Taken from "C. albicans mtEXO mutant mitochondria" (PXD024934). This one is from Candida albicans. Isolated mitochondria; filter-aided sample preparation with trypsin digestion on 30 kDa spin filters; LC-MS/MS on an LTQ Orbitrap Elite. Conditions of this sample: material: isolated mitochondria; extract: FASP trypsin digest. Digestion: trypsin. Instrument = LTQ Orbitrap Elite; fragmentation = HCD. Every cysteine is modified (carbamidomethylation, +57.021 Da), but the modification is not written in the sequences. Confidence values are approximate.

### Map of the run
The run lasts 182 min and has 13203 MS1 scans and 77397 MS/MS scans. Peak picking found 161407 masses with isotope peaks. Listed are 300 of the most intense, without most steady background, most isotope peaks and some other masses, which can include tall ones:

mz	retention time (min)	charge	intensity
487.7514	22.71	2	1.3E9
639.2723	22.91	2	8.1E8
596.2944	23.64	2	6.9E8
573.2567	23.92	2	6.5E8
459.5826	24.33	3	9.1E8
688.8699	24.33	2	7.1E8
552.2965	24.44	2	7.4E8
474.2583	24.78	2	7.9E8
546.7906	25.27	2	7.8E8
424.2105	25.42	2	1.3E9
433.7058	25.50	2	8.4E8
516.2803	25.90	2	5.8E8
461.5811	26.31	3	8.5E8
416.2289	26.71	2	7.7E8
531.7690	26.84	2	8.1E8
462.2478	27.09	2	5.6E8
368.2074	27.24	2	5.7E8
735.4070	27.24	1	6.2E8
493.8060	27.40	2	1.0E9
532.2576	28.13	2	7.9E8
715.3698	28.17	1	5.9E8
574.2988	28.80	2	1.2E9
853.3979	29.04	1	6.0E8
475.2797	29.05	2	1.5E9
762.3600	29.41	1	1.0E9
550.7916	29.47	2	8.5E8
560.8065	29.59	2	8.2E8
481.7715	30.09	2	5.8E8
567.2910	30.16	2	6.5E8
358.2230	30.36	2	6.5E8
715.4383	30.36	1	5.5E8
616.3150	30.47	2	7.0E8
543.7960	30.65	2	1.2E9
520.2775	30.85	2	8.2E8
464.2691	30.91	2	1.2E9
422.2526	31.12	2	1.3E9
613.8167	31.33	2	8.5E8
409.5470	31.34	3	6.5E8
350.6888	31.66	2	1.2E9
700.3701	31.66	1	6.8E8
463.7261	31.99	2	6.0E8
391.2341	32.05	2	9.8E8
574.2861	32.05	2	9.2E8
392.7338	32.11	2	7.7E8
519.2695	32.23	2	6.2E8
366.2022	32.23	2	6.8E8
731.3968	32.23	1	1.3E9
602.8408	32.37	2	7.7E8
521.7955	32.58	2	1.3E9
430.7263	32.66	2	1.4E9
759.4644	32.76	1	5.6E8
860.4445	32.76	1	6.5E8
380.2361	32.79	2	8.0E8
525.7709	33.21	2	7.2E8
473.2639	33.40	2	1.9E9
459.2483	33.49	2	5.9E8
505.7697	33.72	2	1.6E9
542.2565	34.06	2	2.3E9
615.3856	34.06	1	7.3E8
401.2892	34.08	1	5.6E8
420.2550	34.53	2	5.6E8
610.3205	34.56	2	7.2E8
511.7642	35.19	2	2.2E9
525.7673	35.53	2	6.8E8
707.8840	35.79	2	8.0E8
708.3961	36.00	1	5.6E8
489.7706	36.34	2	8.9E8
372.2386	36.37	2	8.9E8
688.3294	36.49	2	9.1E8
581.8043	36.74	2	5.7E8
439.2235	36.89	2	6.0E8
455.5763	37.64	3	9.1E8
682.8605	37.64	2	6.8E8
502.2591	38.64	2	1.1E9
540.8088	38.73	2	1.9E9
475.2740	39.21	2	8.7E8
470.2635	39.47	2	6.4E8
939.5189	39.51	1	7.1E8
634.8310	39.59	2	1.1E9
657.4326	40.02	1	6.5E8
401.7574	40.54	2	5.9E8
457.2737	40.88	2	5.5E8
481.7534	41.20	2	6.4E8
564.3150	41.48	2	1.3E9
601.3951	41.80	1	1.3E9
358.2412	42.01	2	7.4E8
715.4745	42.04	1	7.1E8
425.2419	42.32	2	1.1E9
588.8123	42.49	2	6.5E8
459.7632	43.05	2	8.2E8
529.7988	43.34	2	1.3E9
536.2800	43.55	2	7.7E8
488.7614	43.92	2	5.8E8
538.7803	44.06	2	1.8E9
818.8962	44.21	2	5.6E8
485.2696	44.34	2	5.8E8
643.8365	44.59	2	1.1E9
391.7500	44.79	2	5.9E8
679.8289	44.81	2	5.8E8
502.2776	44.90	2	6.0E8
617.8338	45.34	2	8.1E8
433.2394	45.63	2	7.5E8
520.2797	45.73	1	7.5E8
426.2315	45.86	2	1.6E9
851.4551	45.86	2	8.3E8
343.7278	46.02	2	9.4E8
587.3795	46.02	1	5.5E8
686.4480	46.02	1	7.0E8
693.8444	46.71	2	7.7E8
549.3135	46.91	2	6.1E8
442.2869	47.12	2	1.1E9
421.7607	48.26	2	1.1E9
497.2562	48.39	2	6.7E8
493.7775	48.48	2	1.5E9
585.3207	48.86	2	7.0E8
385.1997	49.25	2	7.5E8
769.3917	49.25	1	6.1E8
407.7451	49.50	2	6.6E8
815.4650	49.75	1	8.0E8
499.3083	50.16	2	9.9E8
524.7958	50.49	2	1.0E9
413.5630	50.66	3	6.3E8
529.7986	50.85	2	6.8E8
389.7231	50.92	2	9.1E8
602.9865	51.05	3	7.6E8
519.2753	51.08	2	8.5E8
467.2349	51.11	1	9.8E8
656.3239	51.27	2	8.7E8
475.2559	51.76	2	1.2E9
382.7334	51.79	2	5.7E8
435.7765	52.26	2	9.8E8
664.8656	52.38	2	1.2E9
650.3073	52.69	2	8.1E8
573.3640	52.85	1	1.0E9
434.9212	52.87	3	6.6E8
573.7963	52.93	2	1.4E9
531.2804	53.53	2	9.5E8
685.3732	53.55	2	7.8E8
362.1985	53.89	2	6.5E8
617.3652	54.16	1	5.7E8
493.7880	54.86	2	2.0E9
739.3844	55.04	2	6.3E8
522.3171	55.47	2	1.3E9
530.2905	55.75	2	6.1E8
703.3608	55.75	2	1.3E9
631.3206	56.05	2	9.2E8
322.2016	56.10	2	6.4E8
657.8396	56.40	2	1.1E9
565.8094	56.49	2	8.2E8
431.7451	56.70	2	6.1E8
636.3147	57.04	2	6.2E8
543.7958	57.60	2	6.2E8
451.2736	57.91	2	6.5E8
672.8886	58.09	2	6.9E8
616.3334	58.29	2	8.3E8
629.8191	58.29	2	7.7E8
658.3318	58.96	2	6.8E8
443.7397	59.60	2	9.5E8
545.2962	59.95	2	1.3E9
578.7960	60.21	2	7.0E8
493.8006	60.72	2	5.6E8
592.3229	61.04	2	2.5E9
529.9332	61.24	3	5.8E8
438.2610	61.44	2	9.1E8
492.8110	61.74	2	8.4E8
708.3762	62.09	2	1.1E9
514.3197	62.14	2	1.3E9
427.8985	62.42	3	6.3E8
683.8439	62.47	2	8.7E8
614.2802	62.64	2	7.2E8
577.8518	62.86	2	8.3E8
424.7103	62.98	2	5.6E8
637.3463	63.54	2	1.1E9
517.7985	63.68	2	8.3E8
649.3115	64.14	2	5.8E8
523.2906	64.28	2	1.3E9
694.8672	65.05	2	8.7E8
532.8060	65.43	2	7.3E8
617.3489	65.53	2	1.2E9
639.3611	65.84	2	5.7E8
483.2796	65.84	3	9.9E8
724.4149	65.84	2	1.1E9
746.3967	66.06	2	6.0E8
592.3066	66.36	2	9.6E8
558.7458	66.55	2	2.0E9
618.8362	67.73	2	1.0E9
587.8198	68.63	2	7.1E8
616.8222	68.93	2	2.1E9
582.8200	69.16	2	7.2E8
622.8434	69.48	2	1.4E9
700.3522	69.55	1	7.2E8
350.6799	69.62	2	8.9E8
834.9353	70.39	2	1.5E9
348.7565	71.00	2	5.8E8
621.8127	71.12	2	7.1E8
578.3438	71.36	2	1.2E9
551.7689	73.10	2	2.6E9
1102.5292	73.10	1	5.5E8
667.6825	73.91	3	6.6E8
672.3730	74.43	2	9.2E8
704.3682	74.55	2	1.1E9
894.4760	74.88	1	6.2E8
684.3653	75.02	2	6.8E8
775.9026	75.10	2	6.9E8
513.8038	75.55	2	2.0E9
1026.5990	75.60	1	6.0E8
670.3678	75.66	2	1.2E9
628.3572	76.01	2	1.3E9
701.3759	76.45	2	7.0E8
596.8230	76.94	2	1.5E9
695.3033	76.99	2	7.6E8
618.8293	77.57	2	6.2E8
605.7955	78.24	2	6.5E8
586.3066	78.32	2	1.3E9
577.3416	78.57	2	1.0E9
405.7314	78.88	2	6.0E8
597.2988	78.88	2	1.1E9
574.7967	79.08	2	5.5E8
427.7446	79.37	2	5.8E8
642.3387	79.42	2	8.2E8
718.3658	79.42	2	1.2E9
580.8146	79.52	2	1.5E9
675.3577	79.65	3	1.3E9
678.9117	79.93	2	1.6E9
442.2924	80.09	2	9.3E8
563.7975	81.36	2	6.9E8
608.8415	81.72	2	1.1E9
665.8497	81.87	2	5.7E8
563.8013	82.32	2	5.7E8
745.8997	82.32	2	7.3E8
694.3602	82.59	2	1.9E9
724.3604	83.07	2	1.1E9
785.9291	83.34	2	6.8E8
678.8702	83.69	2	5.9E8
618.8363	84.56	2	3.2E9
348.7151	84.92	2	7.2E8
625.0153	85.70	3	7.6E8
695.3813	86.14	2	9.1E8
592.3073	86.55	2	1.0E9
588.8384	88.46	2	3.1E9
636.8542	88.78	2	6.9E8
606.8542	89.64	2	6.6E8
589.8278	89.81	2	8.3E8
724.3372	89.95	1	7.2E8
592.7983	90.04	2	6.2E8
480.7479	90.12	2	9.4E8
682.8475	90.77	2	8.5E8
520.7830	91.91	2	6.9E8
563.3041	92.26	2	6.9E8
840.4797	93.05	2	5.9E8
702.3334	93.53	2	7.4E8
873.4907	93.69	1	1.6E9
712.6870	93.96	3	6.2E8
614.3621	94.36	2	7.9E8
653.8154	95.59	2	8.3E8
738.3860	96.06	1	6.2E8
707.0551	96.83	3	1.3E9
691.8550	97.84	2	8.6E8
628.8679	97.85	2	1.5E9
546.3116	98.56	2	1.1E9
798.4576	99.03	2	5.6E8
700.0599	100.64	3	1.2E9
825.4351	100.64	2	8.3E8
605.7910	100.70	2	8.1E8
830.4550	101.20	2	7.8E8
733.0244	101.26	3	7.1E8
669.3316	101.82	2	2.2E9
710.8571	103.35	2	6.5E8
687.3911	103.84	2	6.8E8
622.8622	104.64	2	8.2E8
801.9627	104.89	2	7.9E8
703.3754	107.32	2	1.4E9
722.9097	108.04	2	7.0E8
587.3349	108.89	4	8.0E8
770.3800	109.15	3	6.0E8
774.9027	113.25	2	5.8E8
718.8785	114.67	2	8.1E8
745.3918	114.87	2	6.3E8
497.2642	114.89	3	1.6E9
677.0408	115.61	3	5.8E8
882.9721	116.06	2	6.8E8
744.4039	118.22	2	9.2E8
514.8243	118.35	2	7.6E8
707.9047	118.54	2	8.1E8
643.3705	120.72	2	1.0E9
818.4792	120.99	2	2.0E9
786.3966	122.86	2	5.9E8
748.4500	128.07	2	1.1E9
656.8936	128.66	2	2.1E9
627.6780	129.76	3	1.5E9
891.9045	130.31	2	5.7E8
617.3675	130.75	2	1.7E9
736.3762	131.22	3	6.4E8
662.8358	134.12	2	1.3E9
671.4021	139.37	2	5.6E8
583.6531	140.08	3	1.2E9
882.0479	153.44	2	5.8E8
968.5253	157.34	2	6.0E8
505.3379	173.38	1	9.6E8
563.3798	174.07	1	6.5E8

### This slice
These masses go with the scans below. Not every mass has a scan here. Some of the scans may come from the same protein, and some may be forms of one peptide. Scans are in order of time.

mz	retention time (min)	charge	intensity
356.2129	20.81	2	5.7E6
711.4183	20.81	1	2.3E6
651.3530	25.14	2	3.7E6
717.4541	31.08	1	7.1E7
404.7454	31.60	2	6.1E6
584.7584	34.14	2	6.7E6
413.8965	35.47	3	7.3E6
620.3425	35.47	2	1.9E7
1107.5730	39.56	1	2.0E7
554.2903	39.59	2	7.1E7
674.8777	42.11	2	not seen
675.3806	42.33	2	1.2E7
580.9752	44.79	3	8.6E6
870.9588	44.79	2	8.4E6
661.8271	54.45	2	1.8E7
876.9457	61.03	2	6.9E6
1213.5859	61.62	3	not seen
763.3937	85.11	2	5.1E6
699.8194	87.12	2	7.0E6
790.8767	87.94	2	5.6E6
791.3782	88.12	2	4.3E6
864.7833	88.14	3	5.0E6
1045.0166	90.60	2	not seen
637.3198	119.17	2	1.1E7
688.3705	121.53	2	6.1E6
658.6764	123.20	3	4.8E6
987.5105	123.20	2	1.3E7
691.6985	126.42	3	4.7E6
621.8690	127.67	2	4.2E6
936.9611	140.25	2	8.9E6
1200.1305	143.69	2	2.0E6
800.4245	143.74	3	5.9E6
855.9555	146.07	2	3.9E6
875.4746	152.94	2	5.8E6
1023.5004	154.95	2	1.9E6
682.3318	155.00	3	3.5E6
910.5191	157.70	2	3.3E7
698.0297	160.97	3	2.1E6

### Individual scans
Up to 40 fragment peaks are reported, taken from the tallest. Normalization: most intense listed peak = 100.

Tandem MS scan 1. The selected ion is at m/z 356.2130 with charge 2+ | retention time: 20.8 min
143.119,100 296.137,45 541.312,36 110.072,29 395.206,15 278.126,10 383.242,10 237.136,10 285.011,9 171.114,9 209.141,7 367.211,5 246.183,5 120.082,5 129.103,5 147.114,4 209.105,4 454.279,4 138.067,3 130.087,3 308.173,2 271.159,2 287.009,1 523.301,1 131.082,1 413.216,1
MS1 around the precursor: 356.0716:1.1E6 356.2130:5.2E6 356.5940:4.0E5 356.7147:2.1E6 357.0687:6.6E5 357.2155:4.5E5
Interpretation: GISAHVK
Confidence in the match: 99%
Assigned peaks: 110.07 -> immonium H; 129.10 -> y1-H2O+; 130.09 -> y1-NH3+; 143.12 -> a2+; 147.11 -> y1+; 171.11 -> b2+; 209.11 -> internal AH; 209.14 -> internal HV-CO; 237.14 -> internal HV; 246.18 -> y2+; 271.16 -> y5++; 278.13 -> internal SAH-H2O; 296.14 -> internal SAH; 308.17 -> internal AHV; 383.24 -> y3+; 395.21 -> internal SAHV; 454.28 -> y4+; 523.30 -> y5-H2O+; 541.31 -> y5+

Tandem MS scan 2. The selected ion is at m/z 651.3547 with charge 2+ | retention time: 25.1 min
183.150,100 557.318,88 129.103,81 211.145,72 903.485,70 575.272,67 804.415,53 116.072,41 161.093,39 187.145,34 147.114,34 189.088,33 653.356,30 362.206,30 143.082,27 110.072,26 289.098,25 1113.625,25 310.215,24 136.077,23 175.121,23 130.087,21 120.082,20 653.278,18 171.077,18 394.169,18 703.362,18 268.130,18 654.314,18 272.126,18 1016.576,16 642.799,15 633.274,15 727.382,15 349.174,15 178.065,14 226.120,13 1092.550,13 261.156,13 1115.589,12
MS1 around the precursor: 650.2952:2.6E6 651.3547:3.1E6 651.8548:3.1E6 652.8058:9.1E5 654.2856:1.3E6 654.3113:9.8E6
Interpretation: STPIVTKPESDK
Confidence in the match: 99%
Assigned peaks: 129.10 -> y1-H2O+; 130.09 -> y1-NH3+; 147.11 -> y1+; 161.09 -> a2+; 171.08 -> b2-H2O+; 183.15 -> internal PI-CO; 189.09 -> b2+; 211.15 -> internal PI; 268.13 -> b3-H2O+; 310.22 -> internal PIV; 349.17 -> y3+; 557.32 -> y10++; 575.27 -> y5+; 703.36 -> y6+; 804.42 -> y7+; 903.49 -> y8+; 1016.58 -> y9+; 1113.63 -> y10+

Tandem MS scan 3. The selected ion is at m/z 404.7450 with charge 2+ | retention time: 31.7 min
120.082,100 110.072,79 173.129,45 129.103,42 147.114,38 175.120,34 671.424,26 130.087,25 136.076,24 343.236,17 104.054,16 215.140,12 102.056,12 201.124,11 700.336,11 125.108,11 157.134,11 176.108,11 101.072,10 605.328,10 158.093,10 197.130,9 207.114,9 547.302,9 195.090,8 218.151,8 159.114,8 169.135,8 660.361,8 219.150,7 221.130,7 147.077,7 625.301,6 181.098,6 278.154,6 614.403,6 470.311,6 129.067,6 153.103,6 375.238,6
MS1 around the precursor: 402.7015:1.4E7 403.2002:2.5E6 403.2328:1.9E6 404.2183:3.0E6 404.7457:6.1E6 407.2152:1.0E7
Interpretation: HGGILGVR
Confidence in the match: 90%
Assigned peaks: 110.07 -> immonium H; 158.09 -> y1-NH3+; 175.12 -> y1+; 195.09 -> b2+; 614.40 -> y6+; 671.42 -> y7+

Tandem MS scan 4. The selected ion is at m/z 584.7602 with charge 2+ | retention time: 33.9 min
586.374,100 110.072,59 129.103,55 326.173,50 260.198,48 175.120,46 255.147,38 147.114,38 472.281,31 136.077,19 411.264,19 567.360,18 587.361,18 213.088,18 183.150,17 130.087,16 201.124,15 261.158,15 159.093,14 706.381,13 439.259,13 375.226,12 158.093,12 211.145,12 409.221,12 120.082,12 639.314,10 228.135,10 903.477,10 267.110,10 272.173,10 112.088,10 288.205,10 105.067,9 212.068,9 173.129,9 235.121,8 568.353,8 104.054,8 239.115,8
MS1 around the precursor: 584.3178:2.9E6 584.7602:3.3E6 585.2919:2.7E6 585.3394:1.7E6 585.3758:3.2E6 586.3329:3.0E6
Interpretation: NNDWSYQNK
Confidence in the match: 90%
Assigned peaks: 129.10 -> y1-H2O+; 130.09 -> y1-NH3+; 136.08 -> immonium Y; 147.11 -> y1+; 159.09 -> immonium W; 212.07 -> b2-NH3+; 261.16 -> y2+; 639.31 -> y5+

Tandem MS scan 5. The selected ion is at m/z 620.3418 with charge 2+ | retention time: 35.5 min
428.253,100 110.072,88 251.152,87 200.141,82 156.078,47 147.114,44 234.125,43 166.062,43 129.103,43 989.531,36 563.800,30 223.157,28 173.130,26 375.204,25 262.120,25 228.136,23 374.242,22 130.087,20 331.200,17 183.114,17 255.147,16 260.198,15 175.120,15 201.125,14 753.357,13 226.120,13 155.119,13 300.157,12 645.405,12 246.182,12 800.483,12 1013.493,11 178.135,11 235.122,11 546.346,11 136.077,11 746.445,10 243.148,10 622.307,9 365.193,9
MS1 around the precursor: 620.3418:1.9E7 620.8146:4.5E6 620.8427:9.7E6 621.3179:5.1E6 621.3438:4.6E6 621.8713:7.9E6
Interpretation: LHNETSAINLK
Confidence in the match: 99%
Assigned peaks: 110.07 -> immonium H; 129.10 -> y1-H2O+; 130.09 -> y1-NH3+; 147.11 -> y1+; 223.16 -> a2+; 251.15 -> b2+; 260.20 -> y2+; 365.19 -> b3+; 374.24 -> y3+; 563.80 -> y10++; 746.45 -> y7+; 753.36 -> b7+; 989.53 -> y9+

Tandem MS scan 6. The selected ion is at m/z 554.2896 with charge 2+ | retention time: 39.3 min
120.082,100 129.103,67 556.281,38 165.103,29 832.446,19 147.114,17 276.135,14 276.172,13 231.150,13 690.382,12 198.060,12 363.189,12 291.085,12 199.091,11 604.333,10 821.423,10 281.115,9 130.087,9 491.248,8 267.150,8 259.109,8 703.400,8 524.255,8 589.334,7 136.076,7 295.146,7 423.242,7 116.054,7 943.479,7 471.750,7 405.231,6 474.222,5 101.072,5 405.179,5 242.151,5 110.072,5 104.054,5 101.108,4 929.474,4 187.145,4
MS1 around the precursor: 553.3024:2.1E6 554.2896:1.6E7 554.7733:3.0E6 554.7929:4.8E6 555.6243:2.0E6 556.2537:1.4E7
Interpretation: FQEVIQSEK
Confidence in the match: 99%
Assigned peaks: 101.07 -> immonium Q; 101.11 -> immonium K; 120.08 -> immonium F; 129.10 -> y1-H2O+; 130.09 -> y1-NH3+; 147.11 -> y1+; 242.15 -> internal IQ; 259.11 -> b2-NH3+; 276.14 -> b2+; 363.19 -> y3+; 405.18 -> b3+; 471.75 -> y8-H2O++; 474.22 -> y4-NH3+; 491.25 -> y4+; 604.33 -> y5+; 703.40 -> y6+; 832.45 -> y7+; 943.48 -> y8-NH3+

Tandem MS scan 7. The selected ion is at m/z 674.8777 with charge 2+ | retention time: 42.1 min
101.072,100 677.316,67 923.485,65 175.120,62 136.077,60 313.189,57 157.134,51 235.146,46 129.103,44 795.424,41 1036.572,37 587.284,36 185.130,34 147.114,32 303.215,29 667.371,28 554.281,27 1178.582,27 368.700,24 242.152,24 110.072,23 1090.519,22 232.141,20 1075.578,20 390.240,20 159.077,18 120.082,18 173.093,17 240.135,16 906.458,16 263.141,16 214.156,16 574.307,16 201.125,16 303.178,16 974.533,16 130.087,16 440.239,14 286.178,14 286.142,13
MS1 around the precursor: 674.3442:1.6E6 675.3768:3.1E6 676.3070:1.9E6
Interpretation: ALQIQQLNHQR
Confidence in the match: 99%
Assigned peaks: 101.07 -> immonium Q; 110.07 -> immonium H; 157.13 -> a2+; 175.12 -> y1+; 185.13 -> b2+; 303.18 -> y2+; 313.19 -> b3+; 440.24 -> y3+; 554.28 -> y4+; 574.31 -> y9-NH3++; 667.37 -> y5+; 795.42 -> y6+; 906.46 -> y7-NH3+; 923.49 -> y7+; 1036.57 -> y8+

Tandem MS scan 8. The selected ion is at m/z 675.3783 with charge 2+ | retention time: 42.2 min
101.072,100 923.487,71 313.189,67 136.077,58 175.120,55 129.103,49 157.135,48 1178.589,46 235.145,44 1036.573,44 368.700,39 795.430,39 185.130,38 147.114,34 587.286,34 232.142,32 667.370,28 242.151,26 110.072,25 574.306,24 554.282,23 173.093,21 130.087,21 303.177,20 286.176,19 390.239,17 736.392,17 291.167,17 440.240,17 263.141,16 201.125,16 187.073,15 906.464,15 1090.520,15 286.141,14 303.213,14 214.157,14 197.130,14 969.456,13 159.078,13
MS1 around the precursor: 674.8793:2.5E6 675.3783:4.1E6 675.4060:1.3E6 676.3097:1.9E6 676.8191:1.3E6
Interpretation: ALQIQQLNHQR isolated at M+1
Confidence in the match: 99%
Assigned peaks: 101.07 -> immonium Q; 110.07 -> immonium H; 157.14 -> a2+; 175.12 -> y1+; 185.13 -> b2+; 214.16 -> internal LQ-CO; 242.15 -> internal LQ; 303.18 -> y2+; 313.19 -> b3+; 440.24 -> y3+; 554.28 -> y4+; 574.31 -> y9-NH3++; 667.37 -> y5+; 795.43 -> y6+; 906.46 -> y7-NH3+; 923.49 -> y7+; 1036.57 -> y8+

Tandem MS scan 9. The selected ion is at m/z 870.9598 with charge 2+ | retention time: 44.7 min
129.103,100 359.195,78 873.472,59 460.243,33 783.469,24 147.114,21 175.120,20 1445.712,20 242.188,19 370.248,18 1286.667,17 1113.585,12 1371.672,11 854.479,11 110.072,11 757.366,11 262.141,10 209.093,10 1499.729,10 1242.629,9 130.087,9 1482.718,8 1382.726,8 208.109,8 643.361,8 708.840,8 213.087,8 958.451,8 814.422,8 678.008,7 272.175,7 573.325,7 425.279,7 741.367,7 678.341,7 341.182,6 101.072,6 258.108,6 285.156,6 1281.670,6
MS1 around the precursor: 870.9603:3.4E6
Interpretation: LKQEESNEPLLTPDK
Confidence in the match: 99%
Assigned peaks: 101.07 -> immonium Q; 129.10 -> y1-H2O+; 130.09 -> y1-NH3+; 147.11 -> y1+; 213.09 -> internal PD; 242.19 -> b2+; 258.11 -> internal QE; 262.14 -> y2+; 341.18 -> y3-H2O+; 359.20 -> y3+; 370.25 -> b3+; 425.28 -> internal PLLT; 460.24 -> y4+; 573.33 -> y5+; 741.37 -> y13-H2O++; 783.47 -> y7+; 814.42 -> y14++; 958.45 -> b8+; 1113.59 -> y10+; 1242.63 -> y11+; 1281.67 -> b11+; 1371.67 -> y12+; 1382.73 -> b12+; 1499.73 -> y13+

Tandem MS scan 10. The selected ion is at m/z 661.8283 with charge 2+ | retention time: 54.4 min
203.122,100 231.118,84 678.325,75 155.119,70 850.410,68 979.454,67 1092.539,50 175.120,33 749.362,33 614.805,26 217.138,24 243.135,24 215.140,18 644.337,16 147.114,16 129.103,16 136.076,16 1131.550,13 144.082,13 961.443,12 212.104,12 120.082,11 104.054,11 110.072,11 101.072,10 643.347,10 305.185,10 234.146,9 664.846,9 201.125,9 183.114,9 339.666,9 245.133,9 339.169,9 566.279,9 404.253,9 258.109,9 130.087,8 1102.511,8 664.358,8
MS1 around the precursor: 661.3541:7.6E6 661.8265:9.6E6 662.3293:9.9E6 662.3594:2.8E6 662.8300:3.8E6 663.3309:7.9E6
Interpretation: VMIETAPNYER
Confidence in the match: 99%
Assigned peaks: 104.05 -> immonium M; 136.08 -> immonium Y; 175.12 -> y1+; 203.12 -> a2+; 212.10 -> internal PN; 215.14 -> internal IE-CO; 217.14 -> internal MI-CO; 231.12 -> b2+; 243.14 -> internal IE; 245.13 -> internal MI; 339.67 -> y5++; 678.33 -> y5+; 749.36 -> y6+; 850.41 -> y7+; 961.44 -> y8-H2O+; 979.45 -> y8+; 1092.54 -> y9+

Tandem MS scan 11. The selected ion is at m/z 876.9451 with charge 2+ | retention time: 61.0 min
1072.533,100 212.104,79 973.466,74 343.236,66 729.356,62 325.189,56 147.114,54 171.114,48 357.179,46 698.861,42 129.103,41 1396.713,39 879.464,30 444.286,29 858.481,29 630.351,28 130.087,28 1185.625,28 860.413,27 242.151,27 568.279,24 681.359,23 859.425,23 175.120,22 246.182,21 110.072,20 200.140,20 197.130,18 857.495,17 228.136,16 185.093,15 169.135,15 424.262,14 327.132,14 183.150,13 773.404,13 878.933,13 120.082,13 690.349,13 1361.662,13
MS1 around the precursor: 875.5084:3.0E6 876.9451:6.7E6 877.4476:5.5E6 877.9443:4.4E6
Interpretation: LGADPNIVNNDGETPVK
Confidence in the match: 99%
Assigned peaks: 129.10 -> y1-H2O+; 130.09 -> y1-NH3+; 147.11 -> y1+; 169.14 -> internal PV-CO; 171.11 -> b2+; 197.13 -> internal PV; 200.14 -> internal NI-CO; 212.10 -> internal PN; 228.14 -> internal NI; 242.15 -> b3+; 246.18 -> y2+; 325.19 -> internal PNI; 327.13 -> internal DPN; 343.24 -> y3+; 357.18 -> b4+; 444.29 -> y4+; 568.28 -> b6+; 630.35 -> y6+; 681.36 -> b7+; 690.35 -> y13-NH3++; 698.86 -> y13++; 859.43 -> y8+; 973.47 -> y9+; 1072.53 -> y10+; 1185.63 -> y11+; 1396.71 -> y13+

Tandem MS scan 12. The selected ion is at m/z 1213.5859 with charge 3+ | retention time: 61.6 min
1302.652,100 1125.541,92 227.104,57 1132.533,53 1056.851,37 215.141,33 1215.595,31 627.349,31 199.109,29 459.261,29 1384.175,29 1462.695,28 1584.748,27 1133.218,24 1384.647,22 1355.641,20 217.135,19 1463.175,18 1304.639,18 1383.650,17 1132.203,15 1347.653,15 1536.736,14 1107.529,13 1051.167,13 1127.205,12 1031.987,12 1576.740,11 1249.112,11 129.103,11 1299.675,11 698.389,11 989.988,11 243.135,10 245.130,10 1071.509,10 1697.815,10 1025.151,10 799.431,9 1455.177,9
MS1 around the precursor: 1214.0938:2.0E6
Interpretation: EIPEPFGTGPDANAVYHQQHQQQQHTAPAPNTK isolated at M+2
Confidence in the match: 90%
Assigned peaks: 129.10 -> y1-H2O+; 215.14 -> a2+; 243.14 -> b2+; 459.26 -> y4+; 627.35 -> y6+; 698.39 -> y7+; 799.43 -> y8+; 989.99 -> y17++; 1071.51 -> y18++; 1132.20 -> y31+++; 1132.53 -> y31+++ iso1; 1249.11 -> y22++; 1302.65 -> y12-H2O+; 1383.65 -> y25++; 1462.70 -> y27++; 1584.75 -> y29++; 1697.82 -> y31++

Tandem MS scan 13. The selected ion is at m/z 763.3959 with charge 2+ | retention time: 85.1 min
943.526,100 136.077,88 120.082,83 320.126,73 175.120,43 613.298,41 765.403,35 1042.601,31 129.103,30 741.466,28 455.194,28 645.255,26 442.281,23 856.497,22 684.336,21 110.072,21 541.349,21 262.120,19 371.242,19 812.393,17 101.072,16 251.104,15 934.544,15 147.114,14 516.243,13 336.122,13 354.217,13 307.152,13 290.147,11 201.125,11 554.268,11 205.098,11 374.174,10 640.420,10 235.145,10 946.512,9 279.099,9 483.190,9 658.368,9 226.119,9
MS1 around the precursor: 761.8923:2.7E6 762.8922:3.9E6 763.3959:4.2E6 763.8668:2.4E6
Interpretation: FGDYVSDTVVAPVR isolated at M+1
Confidence in the match: 99%
Assigned peaks: 120.08 -> immonium F; 136.08 -> immonium Y; 175.12 -> y1+; 201.13 -> internal TV; 205.10 -> b2+; 251.10 -> internal DY-CO; 279.10 -> internal DY; 320.13 -> b3+; 336.12 -> internal GDY; 354.22 -> y3-NH3+; 371.24 -> y3+; 442.28 -> y4+; 455.19 -> a4+; 483.19 -> b4+; 541.35 -> y5+; 640.42 -> y6+; 741.47 -> y7+; 856.50 -> y8+; 943.53 -> y9+; 1042.60 -> y10+

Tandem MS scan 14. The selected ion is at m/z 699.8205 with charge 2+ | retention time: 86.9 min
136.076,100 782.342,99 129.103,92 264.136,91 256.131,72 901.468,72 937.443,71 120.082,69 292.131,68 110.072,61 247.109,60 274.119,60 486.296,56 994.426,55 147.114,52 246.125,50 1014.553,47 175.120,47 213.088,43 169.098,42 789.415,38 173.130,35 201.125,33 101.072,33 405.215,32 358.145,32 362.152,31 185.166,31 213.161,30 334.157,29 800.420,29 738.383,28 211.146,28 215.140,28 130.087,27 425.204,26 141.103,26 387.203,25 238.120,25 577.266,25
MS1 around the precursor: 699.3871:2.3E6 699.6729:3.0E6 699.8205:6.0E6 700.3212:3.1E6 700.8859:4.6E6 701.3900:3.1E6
Interpretation: QYLPDPMEYDK
Confidence in the match: 99%
Assigned peaks: 101.07 -> a1+; 129.10 -> y1-H2O+; 130.09 -> y1-NH3+; 136.08 -> immonium Y; 147.11 -> y1+; 264.14 -> a2+; 274.12 -> b2-H2O+; 292.13 -> b2+; 358.15 -> internal PME; 387.20 -> b3-H2O+; 405.22 -> b3+; 425.20 -> y3+; 782.34 -> y6+; 994.43 -> y8+

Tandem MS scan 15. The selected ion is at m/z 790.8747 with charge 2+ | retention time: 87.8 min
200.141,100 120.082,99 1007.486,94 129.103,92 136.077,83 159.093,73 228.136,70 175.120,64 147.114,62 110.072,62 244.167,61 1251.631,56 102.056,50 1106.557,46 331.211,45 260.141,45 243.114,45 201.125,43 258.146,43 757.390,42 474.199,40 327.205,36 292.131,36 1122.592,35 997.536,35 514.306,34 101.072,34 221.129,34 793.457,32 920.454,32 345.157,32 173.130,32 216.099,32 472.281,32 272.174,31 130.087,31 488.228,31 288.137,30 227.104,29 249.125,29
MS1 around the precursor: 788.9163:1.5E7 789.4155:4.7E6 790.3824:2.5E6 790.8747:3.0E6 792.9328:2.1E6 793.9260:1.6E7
Interpretation: ASDDSEIDLPEVYK
Confidence in the match: 60%
Assigned peaks: 102.06 -> immonium E; 129.10 -> y1-H2O+; 130.09 -> y1-NH3+; 136.08 -> immonium Y; 147.11 -> y1+

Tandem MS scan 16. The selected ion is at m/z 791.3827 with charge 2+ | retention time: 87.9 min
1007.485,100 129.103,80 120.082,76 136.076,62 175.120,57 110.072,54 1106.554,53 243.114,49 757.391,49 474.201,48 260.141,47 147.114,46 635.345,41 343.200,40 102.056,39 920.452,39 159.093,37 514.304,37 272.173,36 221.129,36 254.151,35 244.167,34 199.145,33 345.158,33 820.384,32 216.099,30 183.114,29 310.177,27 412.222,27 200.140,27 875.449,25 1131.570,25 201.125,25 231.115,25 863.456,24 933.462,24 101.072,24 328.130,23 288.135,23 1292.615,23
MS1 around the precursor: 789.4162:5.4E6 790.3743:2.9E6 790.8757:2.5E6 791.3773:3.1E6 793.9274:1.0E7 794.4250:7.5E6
Interpretation: ASDDSEIDLPEVYK isolated at M+1
Confidence in the match: 70%
Assigned peaks: 102.06 -> immonium E; 129.10 -> y1-H2O+; 136.08 -> immonium Y; 147.11 -> y1+; 310.18 -> y2+; 635.35 -> y5+; 863.46 -> y7+

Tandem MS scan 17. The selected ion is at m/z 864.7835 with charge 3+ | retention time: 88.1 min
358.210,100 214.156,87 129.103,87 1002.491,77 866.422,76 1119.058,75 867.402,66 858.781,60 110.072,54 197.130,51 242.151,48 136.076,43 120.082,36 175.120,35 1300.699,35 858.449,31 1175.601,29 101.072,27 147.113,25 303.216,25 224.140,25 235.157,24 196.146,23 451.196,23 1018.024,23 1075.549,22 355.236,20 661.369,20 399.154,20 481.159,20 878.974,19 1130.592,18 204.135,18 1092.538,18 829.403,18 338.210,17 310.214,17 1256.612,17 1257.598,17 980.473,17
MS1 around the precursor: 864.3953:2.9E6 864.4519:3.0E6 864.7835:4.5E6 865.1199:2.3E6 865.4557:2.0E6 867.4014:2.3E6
Interpretation: QLISDYDIETIGLKPEDDKDRK isolated at M+1
Confidence in the match: 99%
Assigned peaks: 101.07 -> a1+; 129.10 -> y1-H2O+; 136.08 -> immonium Y; 147.11 -> y1+; 214.16 -> a2+; 224.14 -> b2-H2O+; 242.15 -> b2+; 303.22 -> y2+; 338.21 -> b3-NH3+; 355.24 -> b3+; 481.16 -> internal SDYD; 661.37 -> y5+; 858.45 -> prec-H2O+++; 858.78 -> prec-NH3+++; 878.97 -> y15++; 1002.49 -> y8+; 1018.02 -> y17++; 1075.55 -> y18++; 1119.06 -> y19++; 1130.59 -> y9+; 1175.60 -> y20++; 1300.70 -> y11+

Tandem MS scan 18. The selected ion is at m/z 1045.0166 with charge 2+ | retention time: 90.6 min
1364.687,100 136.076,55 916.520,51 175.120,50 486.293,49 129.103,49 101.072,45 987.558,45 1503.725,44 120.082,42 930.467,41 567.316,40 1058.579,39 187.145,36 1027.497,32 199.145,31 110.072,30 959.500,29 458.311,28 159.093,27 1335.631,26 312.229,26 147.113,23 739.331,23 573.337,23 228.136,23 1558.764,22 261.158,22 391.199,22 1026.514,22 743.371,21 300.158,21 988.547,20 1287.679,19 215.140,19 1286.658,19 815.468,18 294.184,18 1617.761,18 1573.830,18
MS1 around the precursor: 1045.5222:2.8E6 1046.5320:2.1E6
Interpretation: TLQENDTNN(+0.98)AATLEDLAVR
Confidence in the match: 65%
Not ruled out: TLQENDTN(+0.98)NAATLEDLAVR, probability 20%; TLQEN(+0.98)DTNNAATLEDLAVR, probability 10%
These differ only in where the modification sits.
Assigned peaks (first sequence): 101.07 -> immonium Q; 175.12 -> y1+; 187.15 -> a2+; 215.14 -> b2+; 300.16 -> internal DLA; 458.31 -> y4+; 573.34 -> y5+; 743.37 -> y14-H2O++; 815.47 -> y7+; 916.52 -> y8+; 987.56 -> y9+; 1058.58 -> y10+; 1287.68 -> y12+; 1503.73 -> y14+; 1617.76 -> y15+

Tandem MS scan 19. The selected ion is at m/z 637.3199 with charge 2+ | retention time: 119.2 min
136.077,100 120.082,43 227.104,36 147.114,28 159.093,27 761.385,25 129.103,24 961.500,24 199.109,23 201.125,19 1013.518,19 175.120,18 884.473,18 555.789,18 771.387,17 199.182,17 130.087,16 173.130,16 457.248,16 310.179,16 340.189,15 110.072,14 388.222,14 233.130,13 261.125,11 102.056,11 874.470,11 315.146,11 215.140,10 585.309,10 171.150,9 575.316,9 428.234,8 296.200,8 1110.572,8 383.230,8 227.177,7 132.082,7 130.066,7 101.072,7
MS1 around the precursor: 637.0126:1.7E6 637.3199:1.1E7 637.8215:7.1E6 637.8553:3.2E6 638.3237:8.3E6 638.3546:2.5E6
Interpretation: YPELWQFYK
Confidence in the match: 99%
Assigned peaks: 101.07 -> immonium Q; 102.06 -> immonium E; 120.08 -> immonium F; 129.10 -> y1-H2O+; 130.09 -> y1-NH3+; 136.08 -> immonium Y; 147.11 -> y1+; 159.09 -> immonium W; 199.11 -> internal PE-CO; 227.10 -> internal PE; 233.13 -> a2+; 261.13 -> b2+; 310.18 -> y2+; 315.15 -> internal WQ; 340.19 -> internal PEL; 428.23 -> internal LWQ; 457.25 -> y3+; 555.79 -> y8++; 585.31 -> y4+; 771.39 -> y5+; 884.47 -> y6+; 1013.52 -> y7+; 1110.57 -> y8+

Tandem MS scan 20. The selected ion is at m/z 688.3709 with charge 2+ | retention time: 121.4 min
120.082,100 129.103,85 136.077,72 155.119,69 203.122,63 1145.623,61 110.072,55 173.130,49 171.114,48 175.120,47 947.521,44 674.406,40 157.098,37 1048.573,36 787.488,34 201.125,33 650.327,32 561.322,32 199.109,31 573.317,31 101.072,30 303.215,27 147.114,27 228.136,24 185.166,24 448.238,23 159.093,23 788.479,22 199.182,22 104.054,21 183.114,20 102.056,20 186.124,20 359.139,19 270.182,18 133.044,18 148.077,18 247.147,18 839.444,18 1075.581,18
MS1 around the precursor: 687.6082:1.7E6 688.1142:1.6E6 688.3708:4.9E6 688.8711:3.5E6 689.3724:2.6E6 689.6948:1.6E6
Interpretation: VMPTCLLLLCR
Confidence in the match: 99%
Assigned peaks: 104.05 -> immonium M; 133.04 -> immonium C(cam); 175.12 -> y1+; 203.12 -> a2+; 359.14 -> internal PTC; 448.24 -> y3+; 561.32 -> y4+; 573.32 -> y9++; 674.41 -> y5+; 787.49 -> y6+; 947.52 -> y7+; 1048.57 -> y8+; 1145.62 -> y9+

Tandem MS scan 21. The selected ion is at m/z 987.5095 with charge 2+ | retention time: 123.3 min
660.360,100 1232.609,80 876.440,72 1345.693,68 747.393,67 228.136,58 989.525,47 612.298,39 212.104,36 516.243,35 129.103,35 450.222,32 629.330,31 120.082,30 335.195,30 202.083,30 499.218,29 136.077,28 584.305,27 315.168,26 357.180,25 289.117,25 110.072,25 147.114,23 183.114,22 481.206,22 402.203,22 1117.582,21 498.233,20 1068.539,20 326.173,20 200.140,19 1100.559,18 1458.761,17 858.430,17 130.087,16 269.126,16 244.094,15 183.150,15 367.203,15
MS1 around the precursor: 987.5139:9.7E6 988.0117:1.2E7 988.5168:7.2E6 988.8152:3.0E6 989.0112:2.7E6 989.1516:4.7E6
Interpretation: LNSSNIIDQIESPLDSTK
Confidence in the match: 99%
Assigned peaks: 129.10 -> y1-H2O+; 130.09 -> y1-NH3+; 147.11 -> y1+; 200.14 -> a2+; 202.08 -> internal NS; 228.14 -> b2+; 244.09 -> internal DQ; 289.12 -> internal NSS; 315.17 -> b3+; 326.17 -> internal PLD; 335.20 -> y3+; 357.18 -> internal IDQ; 402.20 -> b4+; 450.22 -> y4+; 498.23 -> b5-H2O+; 499.22 -> b5-NH3+; 516.24 -> b5+; 612.30 -> b6-NH3+; 629.33 -> b6+; 660.36 -> y6+; 747.39 -> y7+; 858.43 -> y8-H2O+; 876.44 -> y8+; 989.53 -> y9+; 1100.56 -> y10-NH3+; 1117.58 -> y10+; 1232.61 -> y11+; 1345.69 -> y12+

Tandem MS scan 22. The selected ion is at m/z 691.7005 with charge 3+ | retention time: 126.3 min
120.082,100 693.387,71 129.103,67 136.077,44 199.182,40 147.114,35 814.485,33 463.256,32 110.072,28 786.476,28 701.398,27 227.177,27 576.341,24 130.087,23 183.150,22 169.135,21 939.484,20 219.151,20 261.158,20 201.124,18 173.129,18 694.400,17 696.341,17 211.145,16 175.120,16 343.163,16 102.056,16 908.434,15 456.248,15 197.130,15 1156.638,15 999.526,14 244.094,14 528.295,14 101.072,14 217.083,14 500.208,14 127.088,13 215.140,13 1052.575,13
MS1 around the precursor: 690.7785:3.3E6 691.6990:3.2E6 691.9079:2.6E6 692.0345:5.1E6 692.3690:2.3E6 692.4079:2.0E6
Interpretation: IPEVAHCTILSEFLTTNK
Confidence in the match: 90%
Assigned peaks: 102.06 -> immonium E; 110.07 -> immonium H; 120.08 -> immonium F; 129.10 -> y1-H2O+; 130.09 -> y1-NH3+; 147.11 -> y1+; 183.15 -> a2+; 211.15 -> b2+; 261.16 -> y2+; 463.26 -> y4+; 576.34 -> y5+; 908.43 -> b8+; 939.48 -> y8+; 1052.58 -> y9+
Apparently also in the isolation window: LLNDIIAGDIIGR [z=2] - 175.12 -> y1+; 227.18 -> b2+; 456.25 -> b4+; 701.40 -> y7+; 814.49 -> y8+; 1156.64 -> y11+

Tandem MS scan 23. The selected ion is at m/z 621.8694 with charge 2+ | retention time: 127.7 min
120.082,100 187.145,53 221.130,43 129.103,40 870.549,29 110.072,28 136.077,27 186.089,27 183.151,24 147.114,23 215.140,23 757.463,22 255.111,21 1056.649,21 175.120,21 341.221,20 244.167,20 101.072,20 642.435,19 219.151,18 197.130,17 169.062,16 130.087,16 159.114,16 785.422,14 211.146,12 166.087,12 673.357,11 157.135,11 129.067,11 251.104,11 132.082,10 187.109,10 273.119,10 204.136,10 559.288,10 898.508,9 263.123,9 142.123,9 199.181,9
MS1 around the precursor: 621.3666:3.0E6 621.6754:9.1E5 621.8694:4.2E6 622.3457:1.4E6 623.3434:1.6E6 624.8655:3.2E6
Interpretation: GQSVIDALGILR isolated at M+1
Confidence in the match: 99%
Assigned peaks: 101.07 -> immonium Q; 169.06 -> b2-NH3+; 175.12 -> y1+; 186.09 -> b2+; 255.11 -> b3-H2O+; 273.12 -> b3+; 642.44 -> y6+; 757.46 -> y7+; 870.55 -> y8+; 1056.65 -> y10+

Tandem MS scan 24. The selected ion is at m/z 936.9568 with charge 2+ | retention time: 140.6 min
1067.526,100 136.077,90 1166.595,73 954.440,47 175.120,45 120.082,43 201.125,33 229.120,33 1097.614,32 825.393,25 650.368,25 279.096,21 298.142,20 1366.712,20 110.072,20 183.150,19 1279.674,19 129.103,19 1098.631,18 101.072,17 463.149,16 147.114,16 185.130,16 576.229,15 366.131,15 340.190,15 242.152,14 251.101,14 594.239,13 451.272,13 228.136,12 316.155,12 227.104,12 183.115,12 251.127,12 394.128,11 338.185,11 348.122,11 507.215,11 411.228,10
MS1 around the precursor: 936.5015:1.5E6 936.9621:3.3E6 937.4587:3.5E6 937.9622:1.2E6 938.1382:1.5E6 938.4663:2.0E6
Interpretation: LDYDSLVIENMELYR
Confidence in the match: 99%
Assigned peaks: 136.08 -> immonium Y; 175.12 -> y1+; 201.13 -> a2+; 229.12 -> b2+; 338.19 -> y2+; 348.12 -> internal YDS-H2O; 366.13 -> internal YDS; 394.13 -> internal DYD; 451.27 -> y3+; 507.22 -> b4+; 576.23 -> b5-H2O+; 594.24 -> b5+; 825.39 -> y6+; 954.44 -> y7+; 1067.53 -> y8+; 1166.60 -> y9+; 1279.67 -> y10+; 1366.71 -> y11+

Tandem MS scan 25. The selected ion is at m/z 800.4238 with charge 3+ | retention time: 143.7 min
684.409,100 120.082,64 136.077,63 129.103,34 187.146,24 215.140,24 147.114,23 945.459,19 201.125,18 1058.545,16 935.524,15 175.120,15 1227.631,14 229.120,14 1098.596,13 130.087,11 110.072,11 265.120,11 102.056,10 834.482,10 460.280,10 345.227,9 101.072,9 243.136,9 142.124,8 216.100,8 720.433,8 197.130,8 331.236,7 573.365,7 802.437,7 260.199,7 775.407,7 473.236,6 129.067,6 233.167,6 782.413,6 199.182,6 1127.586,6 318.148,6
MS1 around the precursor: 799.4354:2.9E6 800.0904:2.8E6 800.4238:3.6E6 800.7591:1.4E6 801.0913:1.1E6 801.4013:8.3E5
Interpretation: ITEDTKQELIEYTNFIEALK isolated at M+1
Confidence in the match: 99%
Assigned peaks: 101.07 -> immonium Q; 102.06 -> immonium E; 120.08 -> immonium F; 129.10 -> y1-H2O+; 130.09 -> y1-NH3+; 136.08 -> immonium Y; 147.11 -> y1+; 187.15 -> a2+; 197.13 -> b2-H2O+; 215.14 -> b2+; 216.10 -> internal TN; 243.14 -> internal EL; 260.20 -> y2+; 265.12 -> internal YT; 331.24 -> y3+; 460.28 -> y4+; 473.24 -> b8++; 573.37 -> y5+; 720.43 -> y6+; 834.48 -> y7+; 935.52 -> y8+; 945.46 -> b8+; 1058.55 -> b9+; 1098.60 -> y9+; 1227.63 -> y10+

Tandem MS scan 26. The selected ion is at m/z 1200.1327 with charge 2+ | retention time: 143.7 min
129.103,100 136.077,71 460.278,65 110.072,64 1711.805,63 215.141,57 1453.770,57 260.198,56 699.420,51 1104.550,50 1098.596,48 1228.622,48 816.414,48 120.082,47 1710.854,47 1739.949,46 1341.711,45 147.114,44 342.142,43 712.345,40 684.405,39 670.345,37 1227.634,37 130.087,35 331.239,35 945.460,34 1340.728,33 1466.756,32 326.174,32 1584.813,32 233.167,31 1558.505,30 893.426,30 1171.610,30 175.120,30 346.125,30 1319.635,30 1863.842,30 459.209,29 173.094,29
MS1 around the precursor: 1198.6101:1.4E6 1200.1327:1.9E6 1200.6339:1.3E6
Interpretation: ITEDTKQELIEYTNFIEALK isolated at M+1
Confidence in the match: 99%
Assigned peaks: 120.08 -> immonium F; 129.10 -> y1-H2O+; 130.09 -> y1-NH3+; 136.08 -> immonium Y; 147.11 -> y1+; 215.14 -> b2+; 260.20 -> y2+; 326.17 -> b3-H2O+; 331.24 -> y3+; 346.13 -> internal TED; 459.21 -> b4+; 460.28 -> y4+; 670.35 -> b6-H2O+; 816.41 -> b7+; 945.46 -> b8+; 1098.60 -> y9+; 1171.61 -> b10+; 1227.63 -> y10+; 1340.73 -> y11+

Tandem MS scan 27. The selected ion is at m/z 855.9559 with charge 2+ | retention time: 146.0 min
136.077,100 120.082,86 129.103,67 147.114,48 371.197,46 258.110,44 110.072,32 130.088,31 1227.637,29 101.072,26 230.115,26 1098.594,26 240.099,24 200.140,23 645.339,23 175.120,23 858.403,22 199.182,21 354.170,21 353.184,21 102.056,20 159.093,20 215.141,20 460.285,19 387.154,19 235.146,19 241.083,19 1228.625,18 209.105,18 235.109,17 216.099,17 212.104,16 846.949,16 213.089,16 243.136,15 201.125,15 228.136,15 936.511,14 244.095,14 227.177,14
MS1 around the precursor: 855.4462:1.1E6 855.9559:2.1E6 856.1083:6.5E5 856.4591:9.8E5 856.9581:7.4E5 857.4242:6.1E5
Interpretation: QELIEYTNFIEALK
Confidence in the match: 90%
Assigned peaks: 101.07 -> a1+; 102.06 -> immonium E; 120.08 -> immonium F; 129.10 -> y1-H2O+; 130.09 -> y1-NH3+; 136.08 -> immonium Y; 147.11 -> y1+; 199.18 -> internal LI-CO; 215.14 -> internal EL-CO; 216.10 -> internal TN; 227.18 -> internal LI; 230.12 -> a2+; 240.10 -> b2-H2O+; 241.08 -> b2-NH3+; 243.14 -> internal EL; 258.11 -> b2+; 353.18 -> b3-H2O+; 354.17 -> b3-NH3+; 371.20 -> b3+; 460.29 -> y4+; 846.95 -> prec-H2O++; 1098.59 -> y9+; 1227.64 -> y10+

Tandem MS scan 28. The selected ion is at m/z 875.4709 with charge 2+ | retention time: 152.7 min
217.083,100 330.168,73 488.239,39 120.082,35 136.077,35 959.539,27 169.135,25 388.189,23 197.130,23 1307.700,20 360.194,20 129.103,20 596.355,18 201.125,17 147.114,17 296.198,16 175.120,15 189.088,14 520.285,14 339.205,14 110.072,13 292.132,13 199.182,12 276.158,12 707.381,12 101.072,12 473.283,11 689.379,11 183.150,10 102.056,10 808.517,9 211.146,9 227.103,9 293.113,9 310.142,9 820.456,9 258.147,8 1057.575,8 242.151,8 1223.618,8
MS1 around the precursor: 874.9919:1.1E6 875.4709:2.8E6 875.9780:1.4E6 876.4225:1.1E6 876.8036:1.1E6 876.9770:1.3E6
Interpretation: SELIPVYLSFIPDEK
Confidence in the match: 90%
Assigned peaks: 102.06 -> immonium E; 120.08 -> immonium F; 129.10 -> y1-H2O+; 136.08 -> immonium Y; 147.11 -> y1+; 169.14 -> internal PV-CO; 183.15 -> internal IP-CO; 189.09 -> a2+; 197.13 -> internal PV; 201.13 -> internal LS; 211.15 -> internal IP; 217.08 -> b2+; 258.15 -> y2-H2O+; 276.16 -> y2+; 330.17 -> b3+; 360.19 -> internal PVY; 488.24 -> y4+; 707.38 -> internal PVYLSF; 1307.70 -> y11+

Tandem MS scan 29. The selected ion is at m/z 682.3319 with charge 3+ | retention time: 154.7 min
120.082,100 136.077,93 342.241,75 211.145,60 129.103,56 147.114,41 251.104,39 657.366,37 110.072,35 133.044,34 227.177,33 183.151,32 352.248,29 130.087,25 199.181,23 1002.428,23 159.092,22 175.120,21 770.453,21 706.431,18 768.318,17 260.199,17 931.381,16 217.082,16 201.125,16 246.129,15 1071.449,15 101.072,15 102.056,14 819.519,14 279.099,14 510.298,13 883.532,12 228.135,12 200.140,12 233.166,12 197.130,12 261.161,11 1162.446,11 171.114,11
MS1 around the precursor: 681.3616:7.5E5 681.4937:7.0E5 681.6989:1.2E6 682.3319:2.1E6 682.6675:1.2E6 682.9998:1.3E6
Interpretation: DEGIHTDYACLLFSYLK
Confidence in the match: 99%
Assigned peaks: 102.06 -> immonium E; 110.07 -> immonium H; 120.08 -> immonium F; 129.10 -> y1-H2O+; 130.09 -> y1-NH3+; 133.04 -> immonium C(cam); 136.08 -> immonium Y; 147.11 -> y1+; 171.11 -> internal GI; 199.18 -> internal LL-CO; 217.08 -> a2+; 227.18 -> internal LL; 233.17 -> internal LF-CO; 251.10 -> internal SY; 260.20 -> y2+; 261.16 -> internal LF; 279.10 -> internal DY; 510.30 -> y4+; 657.37 -> y5+; 768.32 -> b7+; 770.45 -> y6+; 883.53 -> y7+; 931.38 -> b8+; 1002.43 -> b9+; 1162.45 -> b10+

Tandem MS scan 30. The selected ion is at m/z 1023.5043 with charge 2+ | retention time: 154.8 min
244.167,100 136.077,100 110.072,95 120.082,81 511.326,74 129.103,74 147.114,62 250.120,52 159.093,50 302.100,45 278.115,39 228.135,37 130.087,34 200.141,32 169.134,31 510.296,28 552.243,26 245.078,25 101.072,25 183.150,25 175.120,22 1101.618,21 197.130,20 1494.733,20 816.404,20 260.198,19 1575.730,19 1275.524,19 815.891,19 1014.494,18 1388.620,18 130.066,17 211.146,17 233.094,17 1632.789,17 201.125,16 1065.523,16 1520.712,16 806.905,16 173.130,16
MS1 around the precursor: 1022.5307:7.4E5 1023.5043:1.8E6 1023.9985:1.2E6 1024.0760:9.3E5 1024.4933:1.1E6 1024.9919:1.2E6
Interpretation: DEGIHTDYACLLFSYLK isolated at M+1
Confidence in the match: 90%
Assigned peaks: 110.07 -> immonium H; 120.08 -> immonium F; 129.10 -> y1-H2O+; 130.09 -> y1-NH3+; 136.08 -> immonium Y; 147.11 -> y1+; 245.08 -> b2+; 260.20 -> y2+; 302.10 -> b3+; 510.30 -> y4+; 552.24 -> b5+; 806.91 -> y13-H2O++; 1014.49 -> prec-NH3++; 1275.52 -> b11+; 1388.62 -> b12+

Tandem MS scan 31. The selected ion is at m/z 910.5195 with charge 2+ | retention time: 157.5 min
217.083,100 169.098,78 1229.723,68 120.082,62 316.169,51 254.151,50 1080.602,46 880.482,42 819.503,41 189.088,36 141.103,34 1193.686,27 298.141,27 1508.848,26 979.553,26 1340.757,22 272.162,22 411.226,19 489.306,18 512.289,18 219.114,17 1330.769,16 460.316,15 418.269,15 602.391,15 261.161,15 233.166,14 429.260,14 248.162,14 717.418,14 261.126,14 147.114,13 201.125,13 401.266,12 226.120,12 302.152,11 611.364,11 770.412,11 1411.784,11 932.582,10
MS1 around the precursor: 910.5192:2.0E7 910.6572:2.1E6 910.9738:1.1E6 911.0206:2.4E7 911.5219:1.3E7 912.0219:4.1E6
Interpretation: ASLFATPAELPYVSLLK
Confidence in the match: 90%
Assigned peaks: 120.08 -> immonium F; 147.11 -> y1+; 254.15 -> b3-H2O+; 272.16 -> b3+; 298.14 -> internal PAE; 411.23 -> internal PAEL; 460.32 -> y4+; 819.50 -> y7+; 932.58 -> y8+; 1229.72 -> y11+; 1330.77 -> y12+

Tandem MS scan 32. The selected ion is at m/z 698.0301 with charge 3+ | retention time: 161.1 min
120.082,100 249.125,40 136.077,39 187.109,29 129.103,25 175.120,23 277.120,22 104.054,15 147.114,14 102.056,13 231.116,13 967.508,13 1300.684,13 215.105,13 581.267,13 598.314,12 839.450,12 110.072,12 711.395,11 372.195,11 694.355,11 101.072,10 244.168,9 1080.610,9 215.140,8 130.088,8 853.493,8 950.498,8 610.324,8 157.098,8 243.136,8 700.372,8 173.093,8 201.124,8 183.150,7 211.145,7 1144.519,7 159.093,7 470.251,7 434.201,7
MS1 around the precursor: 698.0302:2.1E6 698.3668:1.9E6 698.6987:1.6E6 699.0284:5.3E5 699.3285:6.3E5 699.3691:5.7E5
Interpretation: EFLATMVGYLQQLQSAHR
Confidence in the match: 99%
Assigned peaks: 101.07 -> immonium Q; 102.06 -> a1+; 104.05 -> immonium M; 110.07 -> immonium H; 120.08 -> immonium F; 129.10 -> internal VG-CO; 136.08 -> immonium Y; 157.10 -> internal VG; 173.09 -> internal AT; 175.12 -> y1+; 231.12 -> internal MV; 249.13 -> a2+; 277.12 -> b2+; 372.20 -> b3-H2O+; 470.25 -> y4+; 598.31 -> y5+; 694.36 -> y6-NH3+; 700.37 -> y12++; 711.40 -> y6+; 839.45 -> y7+; 950.50 -> y8-NH3+; 967.51 -> y8+; 1080.61 -> y9+; 1300.68 -> y11+

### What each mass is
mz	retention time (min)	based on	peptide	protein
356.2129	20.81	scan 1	GISAHVK	MSS116
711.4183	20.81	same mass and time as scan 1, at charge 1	GISAHVK	MSS116
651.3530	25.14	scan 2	STPIVTKPESDK	RNR22
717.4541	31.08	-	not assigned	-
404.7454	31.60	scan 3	HGGILGVR	TATA-binding protein-associated factor mot1 (A0A1D8PH70)
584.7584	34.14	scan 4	NNDWSYQNK	MSS116
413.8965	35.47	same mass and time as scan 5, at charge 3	LHNETSAINLK	Uncharacterized protein (A0A1D8PH07)
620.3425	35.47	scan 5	LHNETSAINLK	Uncharacterized protein (A0A1D8PH07)
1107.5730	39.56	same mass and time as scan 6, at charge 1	FQEVIQSEK	MSS116
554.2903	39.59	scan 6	FQEVIQSEK	MSS116
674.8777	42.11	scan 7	ALQIQQLNHQR	Uncharacterized protein (A0A1D8PH07)
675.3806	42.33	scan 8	ALQIQQLNHQR isolated at M+1	Uncharacterized protein (A0A1D8PH07)
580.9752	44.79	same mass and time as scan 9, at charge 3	LKQEESNEPLLTPDK	RNR22
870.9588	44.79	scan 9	LKQEESNEPLLTPDK	RNR22
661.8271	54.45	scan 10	VMIETAPNYER	NUP84
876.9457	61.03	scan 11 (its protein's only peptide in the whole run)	LGADPNIVNNDGETPVK	Uncharacterized protein (Q5ANE2) (rests on one peptide)
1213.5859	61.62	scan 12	EIPEPFGTGPDANAVYHQQHQQQQHTAPAPNTK isolated at M+2	Uncharacterized protein (A0A1D8PH07)
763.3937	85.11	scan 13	FGDYVSDTVVAPVR isolated at M+1	TATA-binding protein-associated factor mot1 (A0A1D8PH70)
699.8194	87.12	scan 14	QYLPDPMEYDK	Uncharacterized protein (A0A1D8PH07)
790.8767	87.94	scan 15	ASDDSEIDLPEVYK (uncertain)	RNR22, if the peptide is right
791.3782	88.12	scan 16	ASDDSEIDLPEVYK isolated at M+1 (uncertain)	RNR22, if the peptide is right
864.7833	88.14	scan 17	QLISDYDIETIGLKPEDDKDRK isolated at M+1	NUP84
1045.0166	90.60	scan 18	TLQENDTNN(+0.98)AATLEDLAVR (site uncertain)	TATA-binding protein-associated factor mot1 (A0A1D8PH70)
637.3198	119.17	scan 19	YPELWQFYK	RNR22
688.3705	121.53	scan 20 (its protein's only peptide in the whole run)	VMPTCLLLLCR	TIP41 (rests on one peptide)
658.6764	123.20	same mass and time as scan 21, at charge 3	LNSSNIIDQIESPLDSTK	MSS116
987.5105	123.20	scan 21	LNSSNIIDQIESPLDSTK	MSS116
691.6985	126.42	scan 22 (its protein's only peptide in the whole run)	IPEVAHCTILSEFLTTNK	PX domain-containing protein (A0A1D8PQ52) (rests on one peptide)
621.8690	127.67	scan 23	GQSVIDALGILR isolated at M+1	TATA-binding protein-associated factor mot1 (A0A1D8PH70)
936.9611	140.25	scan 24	LDYDSLVIENMELYR	MSS116
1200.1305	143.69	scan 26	ITEDTKQELIEYTNFIEALK isolated at M+1	NUP84
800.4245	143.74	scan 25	ITEDTKQELIEYTNFIEALK isolated at M+1	NUP84
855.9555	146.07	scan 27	QELIEYTNFIEALK	NUP84
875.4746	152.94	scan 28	SELIPVYLSFIPDEK	NUP84
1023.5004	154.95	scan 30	DEGIHTDYACLLFSYLK isolated at M+1	RNR22
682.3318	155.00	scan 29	DEGIHTDYACLLFSYLK	RNR22
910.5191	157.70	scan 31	ASLFATPAELPYVSLLK	MSS116
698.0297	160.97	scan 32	EFLATMVGYLQQLQSAHR	MSS116

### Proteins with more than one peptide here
- Scans 1, 4, 6, 21, 24, 31 and 32: 7 peptides of ATP-dependent RNA helicase MSS116, mitochondrial (MSS116, Q5APM7). These scans cover residues 456-472, 479-538, 559-565 and 619-627 of its 668 residues.
- Scans 2, 9, 19, 29 and 30: 4 peptides of Rnr22p (RNR22, A0A1D8PI17). These scans cover residues 19-30, 64-78, 88-96 and 267-283 of its 394 residues. Scans 15 and 16 may belong here too.
- Scans 3, 13, 18 and 23: 4 peptides of TATA-binding protein-associated factor mot1 (CAALFM_C204500WA, A0A1D8PH70). These scans cover residues 373-391, 401-414, 458-465 and 1115-1126 of its 1915 residues.
- Scans 5, 7, 8, 12 and 14: 4 peptides of Uncharacterized protein (CAALFM_C203970WA, A0A1D8PH07). These scans cover residues 35-67, 103-124 and 203-213 of its 218 residues.
- Scans 10, 17, 25, 26, 27 and 28: 5 peptides of Nuclear pore complex protein (NUP84, A0A1D8PLW7). These scans cover residues 455-469, 558-568, 637-658 and 672-691 of its 844 residues.